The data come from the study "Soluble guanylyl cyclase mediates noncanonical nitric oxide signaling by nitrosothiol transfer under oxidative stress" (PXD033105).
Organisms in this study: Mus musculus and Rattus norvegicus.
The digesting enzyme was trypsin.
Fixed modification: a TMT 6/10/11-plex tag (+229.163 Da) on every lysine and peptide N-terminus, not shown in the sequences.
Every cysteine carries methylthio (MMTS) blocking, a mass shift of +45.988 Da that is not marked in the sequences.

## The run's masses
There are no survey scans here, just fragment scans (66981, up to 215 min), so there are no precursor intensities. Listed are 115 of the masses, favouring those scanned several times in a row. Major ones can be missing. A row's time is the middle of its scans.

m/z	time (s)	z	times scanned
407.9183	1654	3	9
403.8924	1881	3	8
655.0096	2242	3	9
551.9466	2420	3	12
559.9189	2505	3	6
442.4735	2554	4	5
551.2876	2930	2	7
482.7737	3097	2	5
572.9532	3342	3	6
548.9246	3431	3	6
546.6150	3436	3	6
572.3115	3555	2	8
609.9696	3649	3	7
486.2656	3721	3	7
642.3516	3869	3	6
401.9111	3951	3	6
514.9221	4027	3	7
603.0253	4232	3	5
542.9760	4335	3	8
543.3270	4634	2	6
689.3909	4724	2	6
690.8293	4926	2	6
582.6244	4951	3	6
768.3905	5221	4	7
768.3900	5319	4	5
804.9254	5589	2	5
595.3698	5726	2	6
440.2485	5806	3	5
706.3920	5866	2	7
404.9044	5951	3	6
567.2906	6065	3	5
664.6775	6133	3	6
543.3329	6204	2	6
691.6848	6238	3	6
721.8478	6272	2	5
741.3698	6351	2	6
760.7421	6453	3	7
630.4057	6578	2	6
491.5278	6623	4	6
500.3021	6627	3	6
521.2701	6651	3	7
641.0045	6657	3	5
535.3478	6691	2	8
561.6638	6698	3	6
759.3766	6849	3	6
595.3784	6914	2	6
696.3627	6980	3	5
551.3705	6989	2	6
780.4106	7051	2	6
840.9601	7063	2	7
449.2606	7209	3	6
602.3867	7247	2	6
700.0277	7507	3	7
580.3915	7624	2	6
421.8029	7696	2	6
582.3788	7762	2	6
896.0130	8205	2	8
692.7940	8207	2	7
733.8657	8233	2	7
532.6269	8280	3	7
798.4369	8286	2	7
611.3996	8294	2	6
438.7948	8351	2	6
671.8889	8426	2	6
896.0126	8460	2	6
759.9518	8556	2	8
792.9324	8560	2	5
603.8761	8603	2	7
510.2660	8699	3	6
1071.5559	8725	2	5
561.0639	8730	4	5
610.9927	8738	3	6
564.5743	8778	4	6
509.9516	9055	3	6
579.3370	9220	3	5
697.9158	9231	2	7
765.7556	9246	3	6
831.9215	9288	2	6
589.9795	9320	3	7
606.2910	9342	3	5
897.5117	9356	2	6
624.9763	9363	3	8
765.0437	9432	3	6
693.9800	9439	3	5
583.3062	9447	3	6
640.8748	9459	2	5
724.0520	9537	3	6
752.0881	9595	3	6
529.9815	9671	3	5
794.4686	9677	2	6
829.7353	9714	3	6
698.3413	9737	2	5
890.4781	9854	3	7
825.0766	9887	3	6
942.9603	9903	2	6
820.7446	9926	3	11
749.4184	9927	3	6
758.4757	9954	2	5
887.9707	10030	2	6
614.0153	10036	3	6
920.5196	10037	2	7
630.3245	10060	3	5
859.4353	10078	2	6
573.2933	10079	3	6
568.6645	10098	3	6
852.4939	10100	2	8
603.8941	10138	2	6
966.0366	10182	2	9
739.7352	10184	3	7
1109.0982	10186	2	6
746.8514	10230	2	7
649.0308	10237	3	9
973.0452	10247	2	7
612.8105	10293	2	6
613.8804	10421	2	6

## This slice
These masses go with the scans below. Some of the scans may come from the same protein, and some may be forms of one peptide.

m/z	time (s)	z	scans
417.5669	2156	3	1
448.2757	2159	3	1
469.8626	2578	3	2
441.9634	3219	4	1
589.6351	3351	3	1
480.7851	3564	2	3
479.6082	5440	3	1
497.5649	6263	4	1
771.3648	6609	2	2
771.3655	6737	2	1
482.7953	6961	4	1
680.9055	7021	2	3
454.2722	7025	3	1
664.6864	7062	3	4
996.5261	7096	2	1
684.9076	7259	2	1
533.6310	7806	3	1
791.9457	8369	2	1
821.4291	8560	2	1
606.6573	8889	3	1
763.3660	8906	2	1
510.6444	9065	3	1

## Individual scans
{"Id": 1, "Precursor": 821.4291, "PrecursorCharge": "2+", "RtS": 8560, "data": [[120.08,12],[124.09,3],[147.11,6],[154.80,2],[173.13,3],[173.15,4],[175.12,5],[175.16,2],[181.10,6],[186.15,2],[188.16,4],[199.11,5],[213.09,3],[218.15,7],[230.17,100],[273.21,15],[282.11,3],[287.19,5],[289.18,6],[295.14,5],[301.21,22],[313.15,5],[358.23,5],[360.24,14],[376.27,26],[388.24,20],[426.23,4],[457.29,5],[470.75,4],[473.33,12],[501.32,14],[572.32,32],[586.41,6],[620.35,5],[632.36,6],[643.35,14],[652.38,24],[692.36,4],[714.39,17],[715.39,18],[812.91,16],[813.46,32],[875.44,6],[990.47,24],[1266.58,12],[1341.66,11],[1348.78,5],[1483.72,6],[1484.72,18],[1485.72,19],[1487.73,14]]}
Best hit: ASLMNEDFEK [99%]
From: Protein kinase C and casein kinase substrate in neurons 2 protein (Pacsin2, Q9QY17, Rattus norvegicus)
Fragment annotation: {"376.27": "y1", "652.38": "y3", "1341.66": "y9", "301.21": "b1", "388.24": "b2", "501.32": "b3", "632.36": "b4", "875.44": "b6", "990.47": "b7", "1266.58": "b9", "273.21": "a1", "360.24": "a2", "473.33": "a3", "812.91": "prec-NH3++", "120.08": "immonium F", "230.17": "cleaved tag"}

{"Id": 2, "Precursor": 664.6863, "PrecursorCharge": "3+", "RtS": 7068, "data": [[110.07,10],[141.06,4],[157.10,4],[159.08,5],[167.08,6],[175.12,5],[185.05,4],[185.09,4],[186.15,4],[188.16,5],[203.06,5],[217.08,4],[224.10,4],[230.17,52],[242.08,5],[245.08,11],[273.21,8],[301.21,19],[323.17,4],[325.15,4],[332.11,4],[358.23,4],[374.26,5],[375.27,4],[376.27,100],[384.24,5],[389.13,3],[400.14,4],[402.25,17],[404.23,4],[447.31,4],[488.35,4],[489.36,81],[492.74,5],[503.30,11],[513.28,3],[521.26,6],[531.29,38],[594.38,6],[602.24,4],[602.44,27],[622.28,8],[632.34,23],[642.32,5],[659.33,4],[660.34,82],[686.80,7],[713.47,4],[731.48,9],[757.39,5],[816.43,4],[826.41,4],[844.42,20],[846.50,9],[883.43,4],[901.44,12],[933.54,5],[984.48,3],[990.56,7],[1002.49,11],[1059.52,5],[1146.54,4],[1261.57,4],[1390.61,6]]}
Best hit: ATEEPSGTGSDELIK [99%]
From: Caveolae-associated protein 1 (Cavin1, P85125, Rattus norvegicus)
Fragment annotation: {"376.27": "y1", "489.36": "y2", "602.44": "y3", "731.48": "y4", "846.50": "y5", "933.54": "y6", "990.56": "y7", "301.21": "b1", "402.25": "b2", "531.29": "b3", "660.34": "b4", "757.39": "b5", "844.42": "b6", "901.44": "b7", "1002.49": "b8", "1146.54": "b10", "1261.57": "b11", "1390.61": "b12", "713.47": "y4-H2O", "384.24": "b2-H2O", "513.28": "b3-H2O", "642.32": "b4-H2O", "826.41": "b6-H2O", "883.43": "b7-H2O", "984.48": "b8-H2O", "273.21": "a1", "374.26": "a2", "503.30": "a3", "632.34": "a4", "816.43": "a6", "141.06": "int. GT-H2O", "157.10": "int. PS-CO", "159.08": "int. GT", "167.08": "int. PS-H2O", "185.05": "int. SD-H2O", "185.09": "int. PS", "203.06": "int. SD", "217.08": "int. DE-CO", "245.08": "int. DE", "332.11": "int. SDE", "389.13": "int. GSDE", "230.17": "cleaved tag"}

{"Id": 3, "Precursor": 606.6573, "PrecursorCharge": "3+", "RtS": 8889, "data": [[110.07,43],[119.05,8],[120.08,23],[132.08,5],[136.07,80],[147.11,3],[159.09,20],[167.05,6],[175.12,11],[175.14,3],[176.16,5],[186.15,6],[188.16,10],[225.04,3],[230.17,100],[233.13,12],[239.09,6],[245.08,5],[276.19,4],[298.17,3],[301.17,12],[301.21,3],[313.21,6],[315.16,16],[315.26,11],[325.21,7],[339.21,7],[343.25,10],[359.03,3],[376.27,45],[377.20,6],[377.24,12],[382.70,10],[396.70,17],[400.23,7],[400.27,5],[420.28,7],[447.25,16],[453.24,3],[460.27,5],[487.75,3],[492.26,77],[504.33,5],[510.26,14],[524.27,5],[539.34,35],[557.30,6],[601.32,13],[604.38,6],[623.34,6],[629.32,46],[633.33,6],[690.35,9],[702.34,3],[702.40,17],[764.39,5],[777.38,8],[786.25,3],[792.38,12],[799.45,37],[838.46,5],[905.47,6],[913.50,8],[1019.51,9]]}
Best hit: FDHYLNPYYK [99%]
From: Splicing factor, suppressor of white-apricot homolog (Sfswap, D3ZTQ1, Rattus norvegicus)
Fragment annotation: {"376.27": "y1", "539.34": "y2", "702.40": "y3", "799.45": "y4", "400.23": "y4++", "913.50": "y5", "377.24": "b1", "492.26": "b2", "629.32": "b3", "315.16": "b3++", "792.38": "b4", "396.70": "b4++", "905.47": "b5", "453.24": "b5++", "1019.51": "b6", "510.26": "b6++", "601.32": "a3", "764.39": "a4", "110.07": "immonium H", "120.08": "immonium F", "136.07": "immonium Y", "230.17": "cleaved tag"}

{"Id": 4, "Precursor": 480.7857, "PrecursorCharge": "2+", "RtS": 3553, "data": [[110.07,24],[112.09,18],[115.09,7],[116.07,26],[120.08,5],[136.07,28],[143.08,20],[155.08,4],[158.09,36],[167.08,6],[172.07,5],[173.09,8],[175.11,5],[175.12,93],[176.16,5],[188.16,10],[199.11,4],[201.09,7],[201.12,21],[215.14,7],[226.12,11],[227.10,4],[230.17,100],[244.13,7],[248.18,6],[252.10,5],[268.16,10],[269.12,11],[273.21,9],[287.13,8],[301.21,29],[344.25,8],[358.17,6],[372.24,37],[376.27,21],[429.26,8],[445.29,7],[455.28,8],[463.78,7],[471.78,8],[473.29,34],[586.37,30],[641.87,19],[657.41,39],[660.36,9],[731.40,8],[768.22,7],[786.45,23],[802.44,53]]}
Best hit: ATALAER [60%]; alternatively anything else [40%]
From: Solute carrier family 22 member 3 (Slc22a3, O88446, Rattus norvegicus), if the peptide is right
Fragment annotation: {"175.12": "y1", "660.36": "y6", "301.21": "b1", "473.29": "b3", "586.37": "b4", "657.41": "b5", "786.45": "b6", "158.09": "y1-NH3", "287.13": "y2-NH3", "358.17": "y3-NH3", "455.28": "b3-H2O", "273.21": "a1", "445.29": "a3", "471.78": "prec-H2O++", "112.09": "immonium R-NH3", "230.17": "cleaved tag"}

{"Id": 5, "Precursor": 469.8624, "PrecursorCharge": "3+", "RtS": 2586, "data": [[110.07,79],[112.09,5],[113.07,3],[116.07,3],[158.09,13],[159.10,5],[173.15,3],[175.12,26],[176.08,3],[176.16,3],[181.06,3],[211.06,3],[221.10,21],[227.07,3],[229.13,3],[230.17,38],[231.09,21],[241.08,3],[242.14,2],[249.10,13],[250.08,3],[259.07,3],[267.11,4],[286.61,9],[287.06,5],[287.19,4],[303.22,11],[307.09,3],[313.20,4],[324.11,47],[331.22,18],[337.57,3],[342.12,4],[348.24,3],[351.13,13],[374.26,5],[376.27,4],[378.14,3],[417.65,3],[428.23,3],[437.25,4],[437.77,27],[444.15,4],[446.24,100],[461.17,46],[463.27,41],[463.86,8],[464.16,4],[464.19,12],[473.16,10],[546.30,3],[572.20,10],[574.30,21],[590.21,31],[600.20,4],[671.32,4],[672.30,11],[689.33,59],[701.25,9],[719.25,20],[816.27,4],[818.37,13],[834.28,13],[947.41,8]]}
Best hit: TDQDEEHCR [99%]
From: Proteasomal ubiquitin receptor ADRM1 (Adrm1, Q9JMB5, Rattus norvegicus)
Fragment annotation: {"175.12": "y1", "324.11": "y2", "461.17": "y3", "231.09": "y3++", "590.21": "y4", "719.25": "y5", "834.28": "y6", "417.65": "y6++", "331.22": "b1", "446.24": "b2", "574.30": "b3", "689.33": "b4", "818.37": "b5", "947.41": "b6", "158.09": "y1-NH3", "307.09": "y2-NH3", "444.15": "y3-NH3", "572.20": "y4-H2O", "286.61": "y4-H2O++", "701.25": "y5-H2O", "351.13": "y5-H2O++", "816.27": "y6-H2O", "473.16": "y7-NH3++", "428.23": "b2-H2O", "671.32": "b4-H2O", "672.30": "b4-NH3", "303.22": "a1", "546.30": "a3", "463.86": "prec-H2O+++", "464.19": "prec-NH3+++", "249.10": "int. EH-H2O", "259.07": "int. HC-CO", "267.11": "int. EH", "287.06": "int. HC", "110.07": "immonium H", "112.09": "immonium R-NH3", "230.17": "cleaved tag"}

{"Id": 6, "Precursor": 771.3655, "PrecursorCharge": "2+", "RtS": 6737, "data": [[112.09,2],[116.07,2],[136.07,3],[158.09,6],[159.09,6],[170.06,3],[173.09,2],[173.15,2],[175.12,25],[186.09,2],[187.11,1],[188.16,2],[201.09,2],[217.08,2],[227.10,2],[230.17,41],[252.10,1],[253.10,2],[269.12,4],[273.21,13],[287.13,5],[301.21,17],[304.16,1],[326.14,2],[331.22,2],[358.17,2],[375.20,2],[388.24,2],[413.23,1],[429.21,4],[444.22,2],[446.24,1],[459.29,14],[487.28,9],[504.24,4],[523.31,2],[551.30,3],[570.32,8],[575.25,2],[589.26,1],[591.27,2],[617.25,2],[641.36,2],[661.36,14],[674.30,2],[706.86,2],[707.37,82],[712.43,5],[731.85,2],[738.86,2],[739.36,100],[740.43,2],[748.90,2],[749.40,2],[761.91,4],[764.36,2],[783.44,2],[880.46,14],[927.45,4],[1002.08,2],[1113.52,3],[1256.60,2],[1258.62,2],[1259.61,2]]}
Best hit: AWM(ox)AVM(ox)SEAER [99%]
From: Protein kinase C and casein kinase substrate in neurons 2 protein (Pacsin2, Q9QY17, Rattus norvegicus)
Fragment annotation: {"175.12": "y1", "304.16": "y2", "375.20": "y3", "504.24": "y4", "591.27": "y5", "301.21": "b1", "487.28": "b2", "158.09": "y1-NH3", "287.13": "y2-NH3", "358.17": "y3-NH3", "674.30": "y6-CH4SO", "570.32": "b3-CH4SO", "641.36": "b4-CH4SO", "740.43": "b5-CH4SO", "273.21": "a1", "459.29": "a2", "739.36": "prec-CH4SO++", "112.09": "immonium R-NH3", "159.09": "immonium W", "230.17": "cleaved tag"}

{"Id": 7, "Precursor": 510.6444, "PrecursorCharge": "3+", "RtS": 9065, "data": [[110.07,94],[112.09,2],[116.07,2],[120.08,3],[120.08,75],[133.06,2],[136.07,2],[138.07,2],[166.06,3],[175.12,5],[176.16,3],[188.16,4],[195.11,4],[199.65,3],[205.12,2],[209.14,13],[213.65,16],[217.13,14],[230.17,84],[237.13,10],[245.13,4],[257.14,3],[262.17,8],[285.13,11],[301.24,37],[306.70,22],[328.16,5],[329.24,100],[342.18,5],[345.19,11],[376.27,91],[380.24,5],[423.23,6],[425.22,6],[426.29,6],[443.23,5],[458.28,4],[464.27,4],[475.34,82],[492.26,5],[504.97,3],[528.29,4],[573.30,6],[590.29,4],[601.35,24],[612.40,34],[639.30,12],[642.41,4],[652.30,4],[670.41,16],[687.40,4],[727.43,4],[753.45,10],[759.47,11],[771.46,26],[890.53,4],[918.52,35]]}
Best hit: VPPFTFHVK [99%]
From: Caveolae-associated protein 1 (Cavin1, P85125, Rattus norvegicus)
Fragment annotation: {"376.27": "y1", "475.34": "y2", "612.40": "y3", "306.70": "y3++", "759.47": "y4", "380.24": "y4++", "601.35": "y8++", "329.24": "b1", "426.29": "b2", "670.41": "b4", "771.46": "b5", "918.52": "b6", "528.29": "b7++", "753.45": "b5-H2O", "301.24": "a1", "642.41": "a4", "890.53": "a6", "195.11": "int. PP", "209.14": "int. HV-CO", "217.13": "int. PF-CO", "237.13": "int. HV", "245.13": "int. PF", "257.14": "int. FH-CO", "285.13": "int. FH", "342.18": "int. PPF", "443.23": "int. PPFT", "590.29": "int. PPFTF", "110.07": "immonium H", "120.08": "immonium F", "230.17": "cleaved tag"}

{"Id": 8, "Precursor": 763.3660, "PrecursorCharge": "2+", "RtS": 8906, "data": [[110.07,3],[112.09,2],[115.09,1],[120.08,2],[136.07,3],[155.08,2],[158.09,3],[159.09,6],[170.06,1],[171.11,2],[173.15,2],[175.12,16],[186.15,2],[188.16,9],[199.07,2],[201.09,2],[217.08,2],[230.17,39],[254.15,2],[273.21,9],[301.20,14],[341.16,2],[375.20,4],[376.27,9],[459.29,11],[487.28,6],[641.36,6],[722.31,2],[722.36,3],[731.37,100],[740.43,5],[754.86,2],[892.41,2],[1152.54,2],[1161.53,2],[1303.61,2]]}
Against scan 6, the neutral mass is about 16.00 Da lighter. Recurring here: scan 6's b1, b2, y1 and y3.
Best hit: AWM(ox)AVMSEAER [99%]
From: Protein kinase C and casein kinase substrate in neurons 2 protein (Pacsin2, Q9QY17, Rattus norvegicus)
Fragment annotation: {"175.12": "y1", "375.20": "y3", "722.31": "y6", "892.41": "y8", "301.20": "b1", "487.28": "b2", "158.09": "y1-NH3", "1161.53": "y10-CH4SO", "641.36": "b4-CH4SO", "740.43": "b5-CH4SO", "273.21": "a1", "459.29": "a2", "731.37": "prec-CH4SO++", "112.09": "immonium R-NH3", "159.09": "immonium W", "230.17": "cleaved tag"}

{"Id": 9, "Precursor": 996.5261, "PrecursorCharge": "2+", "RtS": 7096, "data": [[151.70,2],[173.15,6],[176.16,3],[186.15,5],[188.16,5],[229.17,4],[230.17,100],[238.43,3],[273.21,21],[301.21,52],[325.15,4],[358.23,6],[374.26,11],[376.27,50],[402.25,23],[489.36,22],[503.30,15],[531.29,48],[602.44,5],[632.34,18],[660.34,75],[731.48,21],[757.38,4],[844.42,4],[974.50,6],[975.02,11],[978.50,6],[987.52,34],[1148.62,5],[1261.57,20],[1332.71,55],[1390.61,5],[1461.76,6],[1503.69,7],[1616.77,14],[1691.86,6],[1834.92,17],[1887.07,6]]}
Same neutral mass as scan 2, at another charge and at about the same time. The peaks in common include scan 2's b4, b6, b11, b12, y1, y2, y3 and y4.
Best hit: ATEEPSGTGSDELIK [99%]
From: Caveolae-associated protein 1 (Cavin1, P85125, Rattus norvegicus)
Fragment annotation: {"376.27": "y1", "489.36": "y2", "602.44": "y3", "731.48": "y4", "1148.62": "y9", "1332.71": "y11", "1461.76": "y12", "301.21": "b1", "402.25": "b2", "531.29": "b3", "660.34": "b4", "844.42": "b6", "1261.57": "b11", "1390.61": "b12", "1503.69": "b13", "1616.77": "b14", "273.21": "a1", "374.26": "a2", "503.30": "a3", "632.34": "a4", "987.52": "prec-H2O++", "230.17": "cleaved tag"}

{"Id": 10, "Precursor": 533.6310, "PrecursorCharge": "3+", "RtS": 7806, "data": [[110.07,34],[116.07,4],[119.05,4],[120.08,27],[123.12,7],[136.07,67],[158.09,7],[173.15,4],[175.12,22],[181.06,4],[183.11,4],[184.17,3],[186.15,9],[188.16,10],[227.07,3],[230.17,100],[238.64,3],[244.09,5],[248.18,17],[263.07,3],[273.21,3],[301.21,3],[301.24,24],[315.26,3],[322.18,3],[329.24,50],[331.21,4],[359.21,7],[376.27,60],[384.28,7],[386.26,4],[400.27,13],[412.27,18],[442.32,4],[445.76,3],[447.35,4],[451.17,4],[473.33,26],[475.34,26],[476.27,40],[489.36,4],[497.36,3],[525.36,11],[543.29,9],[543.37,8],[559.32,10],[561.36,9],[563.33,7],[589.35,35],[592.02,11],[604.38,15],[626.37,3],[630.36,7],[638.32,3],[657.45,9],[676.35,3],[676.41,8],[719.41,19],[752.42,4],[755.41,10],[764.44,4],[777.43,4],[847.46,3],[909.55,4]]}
Best hit: VM(ox)IYQDEVK [99%]
From: Caveolae-associated protein 1 (Cavin1, P85125, Rattus norvegicus)
Fragment annotation: {"376.27": "y1", "475.34": "y2", "604.38": "y3", "719.41": "y4", "847.46": "y5", "329.24": "b1", "476.27": "b2", "589.35": "b3", "752.42": "b4", "412.27": "b2-CH4SO", "525.36": "b3-CH4SO", "301.24": "a1", "561.36": "a3", "244.09": "int. QD", "136.07": "immonium Y", "230.17": "cleaved tag"}

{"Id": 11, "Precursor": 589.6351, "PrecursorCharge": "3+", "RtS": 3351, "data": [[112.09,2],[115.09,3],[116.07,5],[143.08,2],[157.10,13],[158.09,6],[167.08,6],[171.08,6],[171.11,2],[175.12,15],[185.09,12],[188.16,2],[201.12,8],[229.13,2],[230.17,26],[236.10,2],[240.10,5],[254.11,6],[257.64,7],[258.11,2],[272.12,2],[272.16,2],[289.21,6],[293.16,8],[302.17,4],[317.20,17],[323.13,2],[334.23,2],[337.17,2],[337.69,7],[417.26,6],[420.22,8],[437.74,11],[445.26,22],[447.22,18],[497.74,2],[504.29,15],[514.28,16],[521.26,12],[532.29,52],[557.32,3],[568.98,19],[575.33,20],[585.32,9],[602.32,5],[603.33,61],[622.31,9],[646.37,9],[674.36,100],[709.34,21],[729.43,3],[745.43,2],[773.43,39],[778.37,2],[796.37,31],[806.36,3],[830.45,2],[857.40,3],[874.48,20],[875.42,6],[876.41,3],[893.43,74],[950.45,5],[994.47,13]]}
Best hit: SQSAAVTPSSTTSSAR [90%]
From: Proteasomal ubiquitin receptor ADRM1 (Adrm1, Q9JMB5, Rattus norvegicus)
Fragment annotation: {"175.12": "y1", "420.22": "y4", "521.26": "y5", "622.31": "y6", "709.34": "y7", "796.37": "y8", "893.43": "y9", "447.22": "y9++", "994.47": "y10", "497.74": "y10++", "317.20": "b1", "445.26": "b2", "532.29": "b3", "603.33": "b4", "674.36": "b5", "773.43": "b6", "874.48": "b7", "158.09": "y1-NH3", "229.13": "y2-NH3", "778.37": "y8-H2O", "875.42": "y9-H2O", "876.41": "y9-NH3", "514.28": "b3-H2O", "585.32": "b4-H2O", "289.21": "a1", "417.26": "a2", "504.29": "a3", "575.33": "a4", "646.37": "a5", "745.43": "a6", "115.09": "int. AA-CO", "143.08": "int. AA", "157.10": "int. PS-CO", "167.08": "int. PS-H2O", "171.11": "int. AV", "185.09": "int. PS", "201.12": "int. VT", "254.11": "int. PSS-H2O", "272.12": "int. PSS", "272.16": "int. AVT", "112.09": "immonium R-NH3", "230.17": "cleaved tag"}

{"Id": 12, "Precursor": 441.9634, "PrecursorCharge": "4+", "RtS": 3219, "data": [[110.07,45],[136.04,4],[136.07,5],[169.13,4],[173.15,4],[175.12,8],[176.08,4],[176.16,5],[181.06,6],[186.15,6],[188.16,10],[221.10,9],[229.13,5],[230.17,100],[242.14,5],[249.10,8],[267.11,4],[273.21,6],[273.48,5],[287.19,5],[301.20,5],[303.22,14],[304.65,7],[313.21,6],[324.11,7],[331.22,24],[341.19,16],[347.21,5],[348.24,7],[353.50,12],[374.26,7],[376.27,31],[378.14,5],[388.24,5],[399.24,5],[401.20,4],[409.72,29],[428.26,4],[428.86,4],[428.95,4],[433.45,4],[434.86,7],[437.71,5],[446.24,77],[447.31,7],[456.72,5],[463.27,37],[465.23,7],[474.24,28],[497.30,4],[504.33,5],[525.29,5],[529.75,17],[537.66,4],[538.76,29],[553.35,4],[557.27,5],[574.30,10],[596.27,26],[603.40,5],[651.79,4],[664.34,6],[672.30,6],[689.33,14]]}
Compared with scan 5, this peptide measures about 357.26 Da heavier. Recurring here: that scan's b1, b2, b3 and b4. Moved by the same mass, divided by the ion's charge: that scan's y3++ to 409.72 (y4++ here), y6++ to 596.27 (y7++ here).
Best hit: TDQDEEHCRK [99%]
From: Proteasomal ubiquitin receptor ADRM1 (Adrm1, Q9JMB5, Rattus norvegicus)
Fragment annotation: {"376.27": "y1", "341.19": "y3++", "409.72": "y4++", "273.48": "y4+++", "474.24": "y5++", "538.76": "y6++", "596.27": "y7++", "331.22": "b1", "446.24": "b2", "574.30": "b3", "689.33": "b4", "664.34": "y3-NH3", "401.20": "y4-NH3++", "465.23": "y5-H2O++", "529.75": "y6-H2O++", "651.79": "y8-NH3++", "557.27": "b3-NH3", "672.30": "b4-NH3", "303.22": "a1", "437.71": "prec-NH3++++", "249.10": "int. EH-H2O", "267.11": "int. EH", "110.07": "immonium H", "230.17": "cleaved tag"}

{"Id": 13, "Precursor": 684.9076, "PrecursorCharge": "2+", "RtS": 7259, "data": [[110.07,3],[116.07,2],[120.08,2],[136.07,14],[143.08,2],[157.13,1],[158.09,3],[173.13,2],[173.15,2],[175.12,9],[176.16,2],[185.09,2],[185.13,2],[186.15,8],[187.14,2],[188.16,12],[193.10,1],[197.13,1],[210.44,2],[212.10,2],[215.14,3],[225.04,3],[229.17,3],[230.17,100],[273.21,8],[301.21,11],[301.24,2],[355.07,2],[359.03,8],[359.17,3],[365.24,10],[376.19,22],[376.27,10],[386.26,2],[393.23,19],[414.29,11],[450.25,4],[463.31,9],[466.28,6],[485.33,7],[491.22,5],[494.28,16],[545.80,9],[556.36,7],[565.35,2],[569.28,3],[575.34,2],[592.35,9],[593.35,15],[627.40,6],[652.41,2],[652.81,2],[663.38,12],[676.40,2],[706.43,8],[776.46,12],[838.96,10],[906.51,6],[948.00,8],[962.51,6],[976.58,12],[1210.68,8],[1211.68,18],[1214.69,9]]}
Best hit: YTVLAESK [99%]
From: Splicing factor, suppressor of white-apricot homolog (Sfswap, D3ZTQ1, Rattus norvegicus)
Fragment annotation: {"376.27": "y1", "463.31": "y2", "592.35": "y3", "663.38": "y4", "776.46": "y5", "976.58": "y7", "393.23": "b1", "494.28": "b2", "593.35": "b3", "706.43": "b4", "906.51": "b6", "575.34": "b3-H2O", "365.24": "a1", "466.28": "a2", "565.35": "a3", "136.07": "immonium Y", "230.17": "cleaved tag"}

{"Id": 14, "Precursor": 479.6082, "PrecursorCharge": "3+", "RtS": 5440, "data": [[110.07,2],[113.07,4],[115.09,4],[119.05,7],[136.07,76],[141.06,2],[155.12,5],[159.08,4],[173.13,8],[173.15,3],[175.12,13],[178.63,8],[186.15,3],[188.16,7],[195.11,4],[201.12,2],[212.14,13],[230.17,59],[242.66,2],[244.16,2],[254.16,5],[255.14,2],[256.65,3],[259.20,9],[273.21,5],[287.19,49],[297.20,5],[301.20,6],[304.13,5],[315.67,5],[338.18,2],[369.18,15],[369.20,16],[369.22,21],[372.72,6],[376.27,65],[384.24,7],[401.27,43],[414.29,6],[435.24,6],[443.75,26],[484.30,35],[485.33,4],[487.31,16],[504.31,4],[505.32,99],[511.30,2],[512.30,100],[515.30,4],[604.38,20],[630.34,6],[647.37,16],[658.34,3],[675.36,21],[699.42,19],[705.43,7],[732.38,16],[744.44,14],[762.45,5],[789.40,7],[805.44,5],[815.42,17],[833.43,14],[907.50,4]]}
Best hit: GPQYGTVEK [99%]
From: Protein kinase C and casein kinase substrate in neurons 2 protein (Pacsin2, Q9QY17, Rattus norvegicus)
Fragment annotation: {"376.27": "y1", "505.32": "y2", "604.38": "y3", "705.43": "y4", "762.45": "y5", "287.19": "b1", "384.24": "b2", "512.30": "b3", "675.36": "b4", "732.38": "b5", "833.43": "b6", "487.31": "y2-H2O", "244.16": "y2-H2O++", "744.44": "y5-H2O", "372.72": "y5-H2O++", "907.50": "y6-H2O", "658.34": "b4-NH3", "815.42": "b6-H2O", "259.20": "a1", "484.30": "a3", "647.37": "a4", "805.44": "a6", "141.06": "int. GT-H2O", "159.08": "int. GT", "173.13": "int. TV-CO", "201.12": "int. TV", "136.07": "immonium Y", "230.17": "cleaved tag"}

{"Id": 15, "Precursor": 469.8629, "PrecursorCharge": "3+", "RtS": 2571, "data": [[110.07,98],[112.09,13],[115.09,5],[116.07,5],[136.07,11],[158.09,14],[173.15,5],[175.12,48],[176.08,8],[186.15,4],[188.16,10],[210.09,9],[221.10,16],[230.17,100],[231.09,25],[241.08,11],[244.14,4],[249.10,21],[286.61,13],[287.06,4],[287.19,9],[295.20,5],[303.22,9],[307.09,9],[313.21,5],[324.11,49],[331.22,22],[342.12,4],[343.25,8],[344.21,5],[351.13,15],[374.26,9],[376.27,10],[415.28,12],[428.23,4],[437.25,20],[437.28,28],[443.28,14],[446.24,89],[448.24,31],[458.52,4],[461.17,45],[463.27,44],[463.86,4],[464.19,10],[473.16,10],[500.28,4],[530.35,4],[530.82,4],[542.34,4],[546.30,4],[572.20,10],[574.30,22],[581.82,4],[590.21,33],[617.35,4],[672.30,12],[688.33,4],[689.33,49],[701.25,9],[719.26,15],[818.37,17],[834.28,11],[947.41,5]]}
The same precursor as scan 5 and at about the same time. Shared peaks include scan 5's b6, y1, y2, y3, y3++, y4, y5 and y6.
Best hit: TDQDEEHCR [99%]
From: Proteasomal ubiquitin receptor ADRM1 (Adrm1, Q9JMB5, Rattus norvegicus)
Fragment annotation: {"175.12": "y1", "324.11": "y2", "461.17": "y3", "231.09": "y3++", "590.21": "y4", "719.26": "y5", "834.28": "y6", "331.22": "b1", "446.24": "b2", "574.30": "b3", "689.33": "b4", "818.37": "b5", "947.41": "b6", "158.09": "y1-NH3", "307.09": "y2-NH3", "572.20": "y4-H2O", "286.61": "y4-H2O++", "701.25": "y5-H2O", "351.13": "y5-H2O++", "473.16": "y7-NH3++", "428.23": "b2-H2O", "672.30": "b4-NH3", "303.22": "a1", "546.30": "a3", "463.86": "prec-H2O+++", "464.19": "prec-NH3+++", "287.06": "int. HC", "110.07": "immonium H", "112.09": "immonium R-NH3", "230.17": "cleaved tag"}

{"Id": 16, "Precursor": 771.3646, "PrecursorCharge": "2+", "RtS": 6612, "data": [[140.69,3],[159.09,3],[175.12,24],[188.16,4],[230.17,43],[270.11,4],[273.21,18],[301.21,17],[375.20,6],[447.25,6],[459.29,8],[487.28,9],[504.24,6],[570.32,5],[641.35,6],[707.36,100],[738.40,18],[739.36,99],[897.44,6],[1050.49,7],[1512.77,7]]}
Same precursor as scan 6, but 2 min earlier. Shared peaks include that scan's b1, b2, y1, y3 and y4.
Best hit: AWM(ox)AVM(ox)SEAER [99%]
From: Protein kinase C and casein kinase substrate in neurons 2 protein (Pacsin2, Q9QY17, Rattus norvegicus)
Fragment annotation: {"175.12": "y1", "375.20": "y3", "504.24": "y4", "301.21": "b1", "487.28": "b2", "570.32": "b3-CH4SO", "641.35": "b4-CH4SO", "273.21": "a1", "459.29": "a2", "739.36": "prec-CH4SO++", "159.09": "immonium W", "230.17": "cleaved tag"}

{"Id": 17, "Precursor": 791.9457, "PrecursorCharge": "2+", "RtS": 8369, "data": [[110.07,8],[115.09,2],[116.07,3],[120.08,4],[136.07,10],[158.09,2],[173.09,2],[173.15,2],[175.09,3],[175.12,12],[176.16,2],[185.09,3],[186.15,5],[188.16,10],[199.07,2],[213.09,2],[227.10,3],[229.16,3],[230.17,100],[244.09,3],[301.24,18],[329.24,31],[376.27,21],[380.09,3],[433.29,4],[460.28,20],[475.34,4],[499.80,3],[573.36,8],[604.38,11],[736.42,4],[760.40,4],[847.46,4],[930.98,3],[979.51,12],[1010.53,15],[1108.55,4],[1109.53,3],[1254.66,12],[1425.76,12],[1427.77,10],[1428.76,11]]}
Against scan 10, the neutral mass is about 15.99 Da lighter. Shared peaks include scan 10's b1, y1, y2, y3 and y5. Shifted by that mass: that scan's b2 to 460.28, b3 to 573.36, b4 to 736.42.
Best hit: VMIYQDEVK [99%]
From: Caveolae-associated protein 1 (Cavin1, P85125, Rattus norvegicus)
Fragment annotation: {"376.27": "y1", "475.34": "y2", "604.38": "y3", "847.46": "y5", "1010.53": "y6", "1254.66": "y8", "329.24": "b1", "460.28": "b2", "573.36": "b3", "736.42": "b4", "979.51": "b6", "1108.55": "b7", "301.24": "a1", "244.09": "int. QD", "136.07": "immonium Y", "230.17": "cleaved tag"}

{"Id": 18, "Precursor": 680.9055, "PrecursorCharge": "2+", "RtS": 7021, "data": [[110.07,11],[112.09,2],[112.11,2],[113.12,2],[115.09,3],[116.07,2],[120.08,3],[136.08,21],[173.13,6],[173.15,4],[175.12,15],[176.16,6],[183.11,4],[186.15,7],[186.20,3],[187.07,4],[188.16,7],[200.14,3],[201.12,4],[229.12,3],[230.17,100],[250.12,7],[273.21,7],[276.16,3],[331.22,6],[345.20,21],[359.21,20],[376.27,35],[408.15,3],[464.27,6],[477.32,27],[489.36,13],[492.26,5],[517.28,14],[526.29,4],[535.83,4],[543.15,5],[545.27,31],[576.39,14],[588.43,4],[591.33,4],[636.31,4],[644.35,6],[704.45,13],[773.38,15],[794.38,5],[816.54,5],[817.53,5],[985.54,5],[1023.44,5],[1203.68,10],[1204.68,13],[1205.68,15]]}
Best hit: EGEVEVLK [99%]
From: Caveolae-associated protein 1 (Cavin1, P85125, Rattus norvegicus)
Fragment annotation: {"376.27": "y1", "489.36": "y2", "588.43": "y3", "816.54": "y5", "359.21": "b1", "545.27": "b3", "644.35": "b4", "773.38": "b5", "985.54": "b7", "331.22": "a1", "517.28": "a3", "230.17": "cleaved tag", "817.53": "y5 13C"}

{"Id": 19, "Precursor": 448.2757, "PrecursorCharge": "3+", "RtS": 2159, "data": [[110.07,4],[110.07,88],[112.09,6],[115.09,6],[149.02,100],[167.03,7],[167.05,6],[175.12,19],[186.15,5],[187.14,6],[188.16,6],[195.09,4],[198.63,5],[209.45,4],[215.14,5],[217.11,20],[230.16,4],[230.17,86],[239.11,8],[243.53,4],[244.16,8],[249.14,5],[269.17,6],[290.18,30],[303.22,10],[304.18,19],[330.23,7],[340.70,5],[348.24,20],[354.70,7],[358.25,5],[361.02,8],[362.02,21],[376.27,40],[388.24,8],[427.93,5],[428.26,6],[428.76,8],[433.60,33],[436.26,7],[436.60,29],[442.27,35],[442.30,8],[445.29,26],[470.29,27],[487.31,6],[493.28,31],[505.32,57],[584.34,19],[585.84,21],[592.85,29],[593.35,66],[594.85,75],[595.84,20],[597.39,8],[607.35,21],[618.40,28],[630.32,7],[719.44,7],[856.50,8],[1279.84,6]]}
Best hit: TRHTLEK [98%]
From: Caveolae-associated protein 1 (Cavin1, P85125, Rattus norvegicus)
Fragment annotation: {"376.27": "y1", "505.32": "y2", "618.40": "y3", "719.44": "y4", "856.50": "y5", "428.76": "y5++", "487.31": "b2", "244.16": "b2++", "470.29": "b2-NH3", "607.35": "b3-NH3", "304.18": "b3-NH3++", "354.70": "b4-NH3++", "303.22": "a1", "442.27": "prec-H2O+++", "110.07": "immonium H", "112.09": "immonium R-NH3", "230.17": "cleaved tag"}

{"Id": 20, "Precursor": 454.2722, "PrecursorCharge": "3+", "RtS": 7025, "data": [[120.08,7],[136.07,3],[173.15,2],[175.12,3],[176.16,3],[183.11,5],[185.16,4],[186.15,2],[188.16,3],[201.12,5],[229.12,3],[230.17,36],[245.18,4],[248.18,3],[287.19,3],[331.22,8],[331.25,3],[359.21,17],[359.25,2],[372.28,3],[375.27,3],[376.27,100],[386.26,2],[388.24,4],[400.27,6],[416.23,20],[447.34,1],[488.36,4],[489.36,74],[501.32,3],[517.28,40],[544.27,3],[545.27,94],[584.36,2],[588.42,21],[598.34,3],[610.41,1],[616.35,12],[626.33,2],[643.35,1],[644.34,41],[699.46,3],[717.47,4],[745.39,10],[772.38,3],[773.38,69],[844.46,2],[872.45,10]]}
Same neutral mass as scan 18, at another charge and at about the same time. Shared peaks include scan 18's b1, b3, b4, b5, y1, y2 and y3.
Best hit: EGEVEVLK [99%]
From: Caveolae-associated protein 1 (Cavin1, P85125, Rattus norvegicus)
Fragment annotation: {"376.27": "y1", "489.36": "y2", "245.18": "y2++", "588.42": "y3", "717.47": "y4", "359.21": "b1", "416.23": "b2", "545.27": "b3", "644.34": "b4", "773.38": "b5", "872.45": "b6", "359.25": "y1-NH3", "699.46": "y4-H2O", "626.33": "b4-H2O", "331.22": "a1", "388.24": "a2", "517.28": "a3", "616.35": "a4", "745.39": "a5", "844.46": "a6", "201.12": "int. EV-CO", "229.12": "int. EV", "230.17": "cleaved tag"}

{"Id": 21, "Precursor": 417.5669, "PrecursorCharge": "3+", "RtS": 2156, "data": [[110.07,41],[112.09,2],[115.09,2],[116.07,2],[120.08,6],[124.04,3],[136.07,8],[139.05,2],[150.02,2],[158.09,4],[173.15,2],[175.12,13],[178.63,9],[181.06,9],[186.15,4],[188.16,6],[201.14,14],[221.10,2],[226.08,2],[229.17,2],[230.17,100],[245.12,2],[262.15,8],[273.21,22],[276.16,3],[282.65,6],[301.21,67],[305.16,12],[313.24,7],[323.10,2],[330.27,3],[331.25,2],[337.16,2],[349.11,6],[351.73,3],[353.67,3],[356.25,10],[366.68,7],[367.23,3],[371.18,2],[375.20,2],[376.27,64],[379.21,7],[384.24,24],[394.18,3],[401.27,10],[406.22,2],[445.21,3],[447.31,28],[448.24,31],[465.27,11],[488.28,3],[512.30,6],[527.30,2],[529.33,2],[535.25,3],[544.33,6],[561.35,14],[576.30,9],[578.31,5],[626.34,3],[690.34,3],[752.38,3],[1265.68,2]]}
Best hit: AM(ox)QNNAK [99%]
From: Proteasomal ubiquitin receptor ADRM1 (Adrm1, Q9JMB5, Rattus norvegicus)
Fragment annotation: {"376.27": "y1", "447.31": "y2", "561.35": "y3", "301.21": "b1", "448.24": "b2", "576.30": "b3", "690.34": "b4", "544.33": "y3-NH3", "384.24": "b2-CH4SO", "512.30": "b3-CH4SO", "626.34": "b4-CH4SO", "273.21": "a1", "230.17": "cleaved tag"}

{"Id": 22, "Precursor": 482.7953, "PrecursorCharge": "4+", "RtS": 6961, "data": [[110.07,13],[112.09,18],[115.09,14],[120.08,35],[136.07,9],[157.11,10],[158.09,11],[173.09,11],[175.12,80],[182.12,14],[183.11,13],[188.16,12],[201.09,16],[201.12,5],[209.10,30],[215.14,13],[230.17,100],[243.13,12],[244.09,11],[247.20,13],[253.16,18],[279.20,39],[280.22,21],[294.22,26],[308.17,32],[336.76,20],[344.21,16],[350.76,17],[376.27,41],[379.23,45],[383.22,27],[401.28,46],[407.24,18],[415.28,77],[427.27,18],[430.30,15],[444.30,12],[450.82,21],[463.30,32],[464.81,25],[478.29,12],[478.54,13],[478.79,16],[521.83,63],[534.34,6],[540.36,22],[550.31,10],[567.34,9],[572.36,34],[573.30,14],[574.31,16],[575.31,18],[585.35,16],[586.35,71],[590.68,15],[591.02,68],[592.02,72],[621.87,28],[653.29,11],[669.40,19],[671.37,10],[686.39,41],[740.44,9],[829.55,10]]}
Best hit: KLEVNEAELLRR [99%]
From: Caveolae-associated protein 1 (Cavin1, P85125, Rattus norvegicus)
Fragment annotation: {"175.12": "y1", "444.30": "y3", "279.20": "y4++", "379.23": "y6++", "550.31": "y9++", "671.37": "y11++", "294.22": "b1++", "350.76": "b2++", "829.55": "b3", "415.28": "b3++", "464.81": "b4++", "521.83": "b5++", "586.35": "b6++", "621.87": "b7++", "686.39": "b8++", "585.35": "b11+++", "157.11": "y1-H2O", "158.09": "y1-NH3", "427.27": "y3-NH3", "540.36": "y4-NH3", "669.40": "y5-NH3", "740.44": "y6-NH3", "478.29": "prec-H2O++++", "478.54": "prec-NH3++++", "173.09": "int. EA-CO", "201.09": "int. EA", "215.14": "int. LE-CO", "243.13": "int. LE", "244.09": "int. NE", "112.09": "immonium R-NH3", "230.17": "cleaved tag", "478.79": "prec-NH3++++ 13C"}

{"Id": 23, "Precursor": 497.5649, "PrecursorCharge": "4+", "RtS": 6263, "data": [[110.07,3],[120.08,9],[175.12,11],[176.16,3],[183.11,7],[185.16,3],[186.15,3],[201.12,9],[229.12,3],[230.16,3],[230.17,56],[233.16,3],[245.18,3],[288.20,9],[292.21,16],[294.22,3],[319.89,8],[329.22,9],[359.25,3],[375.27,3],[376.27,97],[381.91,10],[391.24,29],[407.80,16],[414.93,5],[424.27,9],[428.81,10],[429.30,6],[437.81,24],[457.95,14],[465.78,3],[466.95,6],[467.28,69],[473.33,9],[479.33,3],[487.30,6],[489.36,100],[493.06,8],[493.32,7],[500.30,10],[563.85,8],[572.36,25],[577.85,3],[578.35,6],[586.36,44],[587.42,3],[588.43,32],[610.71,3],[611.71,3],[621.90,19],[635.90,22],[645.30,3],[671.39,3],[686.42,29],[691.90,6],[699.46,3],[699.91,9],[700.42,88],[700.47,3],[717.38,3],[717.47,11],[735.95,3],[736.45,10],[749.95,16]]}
Against scan 18, this peptide measures about 626.43 Da heavier. The peaks in common include scan 18's y1, y2 and y3.
Best hit: KIREGEVEVLK [99%]
From: Caveolae-associated protein 1 (Cavin1, P85125, Rattus norvegicus)
Fragment annotation: {"376.27": "y1", "489.36": "y2", "245.18": "y2++", "588.43": "y3", "717.47": "y4", "587.42": "b1", "294.22": "b1++", "428.81": "b3++", "493.32": "b4++", "329.22": "b4+++", "586.36": "b6++", "391.24": "b6+++", "635.90": "b7++", "424.27": "b7+++", "700.42": "b8++", "467.28": "b8+++", "749.95": "b9++", "500.30": "b9+++", "359.25": "y1-NH3", "699.46": "y4-H2O", "577.85": "b6-NH3++", "691.90": "b8-NH3++", "493.06": "prec-H2O++++", "201.12": "int. EV-CO", "229.12": "int. EV", "230.17": "cleaved tag"}

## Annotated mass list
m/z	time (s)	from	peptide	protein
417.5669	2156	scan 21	AM(ox)QNNAK	Adrm1
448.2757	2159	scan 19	TRHTLEK	Cavin1
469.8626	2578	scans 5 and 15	TDQDEEHCR	Adrm1
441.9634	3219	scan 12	TDQDEEHCRK	Adrm1
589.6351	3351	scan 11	SQSAAVTPSSTTSSAR	Adrm1
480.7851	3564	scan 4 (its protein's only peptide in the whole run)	ATALAER (uncertain)	Slc22a3, if the peptide is right (rests on one peptide)
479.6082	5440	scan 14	GPQYGTVEK	Pacsin2
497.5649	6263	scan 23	KIREGEVEVLK	Cavin1
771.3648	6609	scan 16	AWM(ox)AVM(ox)SEAER	Pacsin2
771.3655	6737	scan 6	AWM(ox)AVM(ox)SEAER	Pacsin2
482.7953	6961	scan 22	KLEVNEAELLRR	Cavin1
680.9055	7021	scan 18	EGEVEVLK	Cavin1
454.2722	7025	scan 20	EGEVEVLK	Cavin1
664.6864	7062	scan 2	ATEEPSGTGSDELIK	Cavin1
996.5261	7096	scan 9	ATEEPSGTGSDELIK	Cavin1
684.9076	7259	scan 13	YTVLAESK	Sfswap
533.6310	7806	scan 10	VM(ox)IYQDEVK	Cavin1
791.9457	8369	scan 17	VMIYQDEVK	Cavin1
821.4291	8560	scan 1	ASLMNEDFEK	Pacsin2
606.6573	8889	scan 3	FDHYLNPYYK	Sfswap
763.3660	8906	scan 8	AWM(ox)AVMSEAER	Pacsin2
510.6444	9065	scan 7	VPPFTFHVK	Cavin1

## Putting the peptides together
- Scans 1, 6, 8, 14 and 16: 3 peptides of Protein kinase C and casein kinase substrate in neurons 2 protein (Pacsin2, Q9QY17, Rattus norvegicus). These scans cover residues 73-92 and 102-111 of its 488 residues.
- Scans 2, 7, 9, 10, 17, 18, 19, 20, 22 and 23: 7 peptides of Caveolae-associated protein 1 (Cavin1, P85125, Rattus norvegicus). These scans cover residues 33-47, 139-150, 155-163, 268-274 and 320-339 of its 392 residues.
- Scans 3 and 13: 2 peptides of Splicing factor, suppressor of white-apricot homolog (Sfswap, D3ZTQ1, Rattus norvegicus). These scans cover residues 245-254 and 265-272 of its 945 residues.
- Scans 5, 11, 12, 15 and 21: 4 peptides of Proteasomal ubiquitin receptor ADRM1 (Adrm1, Q9JMB5, Rattus norvegicus). These scans cover residues 114-123, 211-226 and 380-386 of its 407 residues.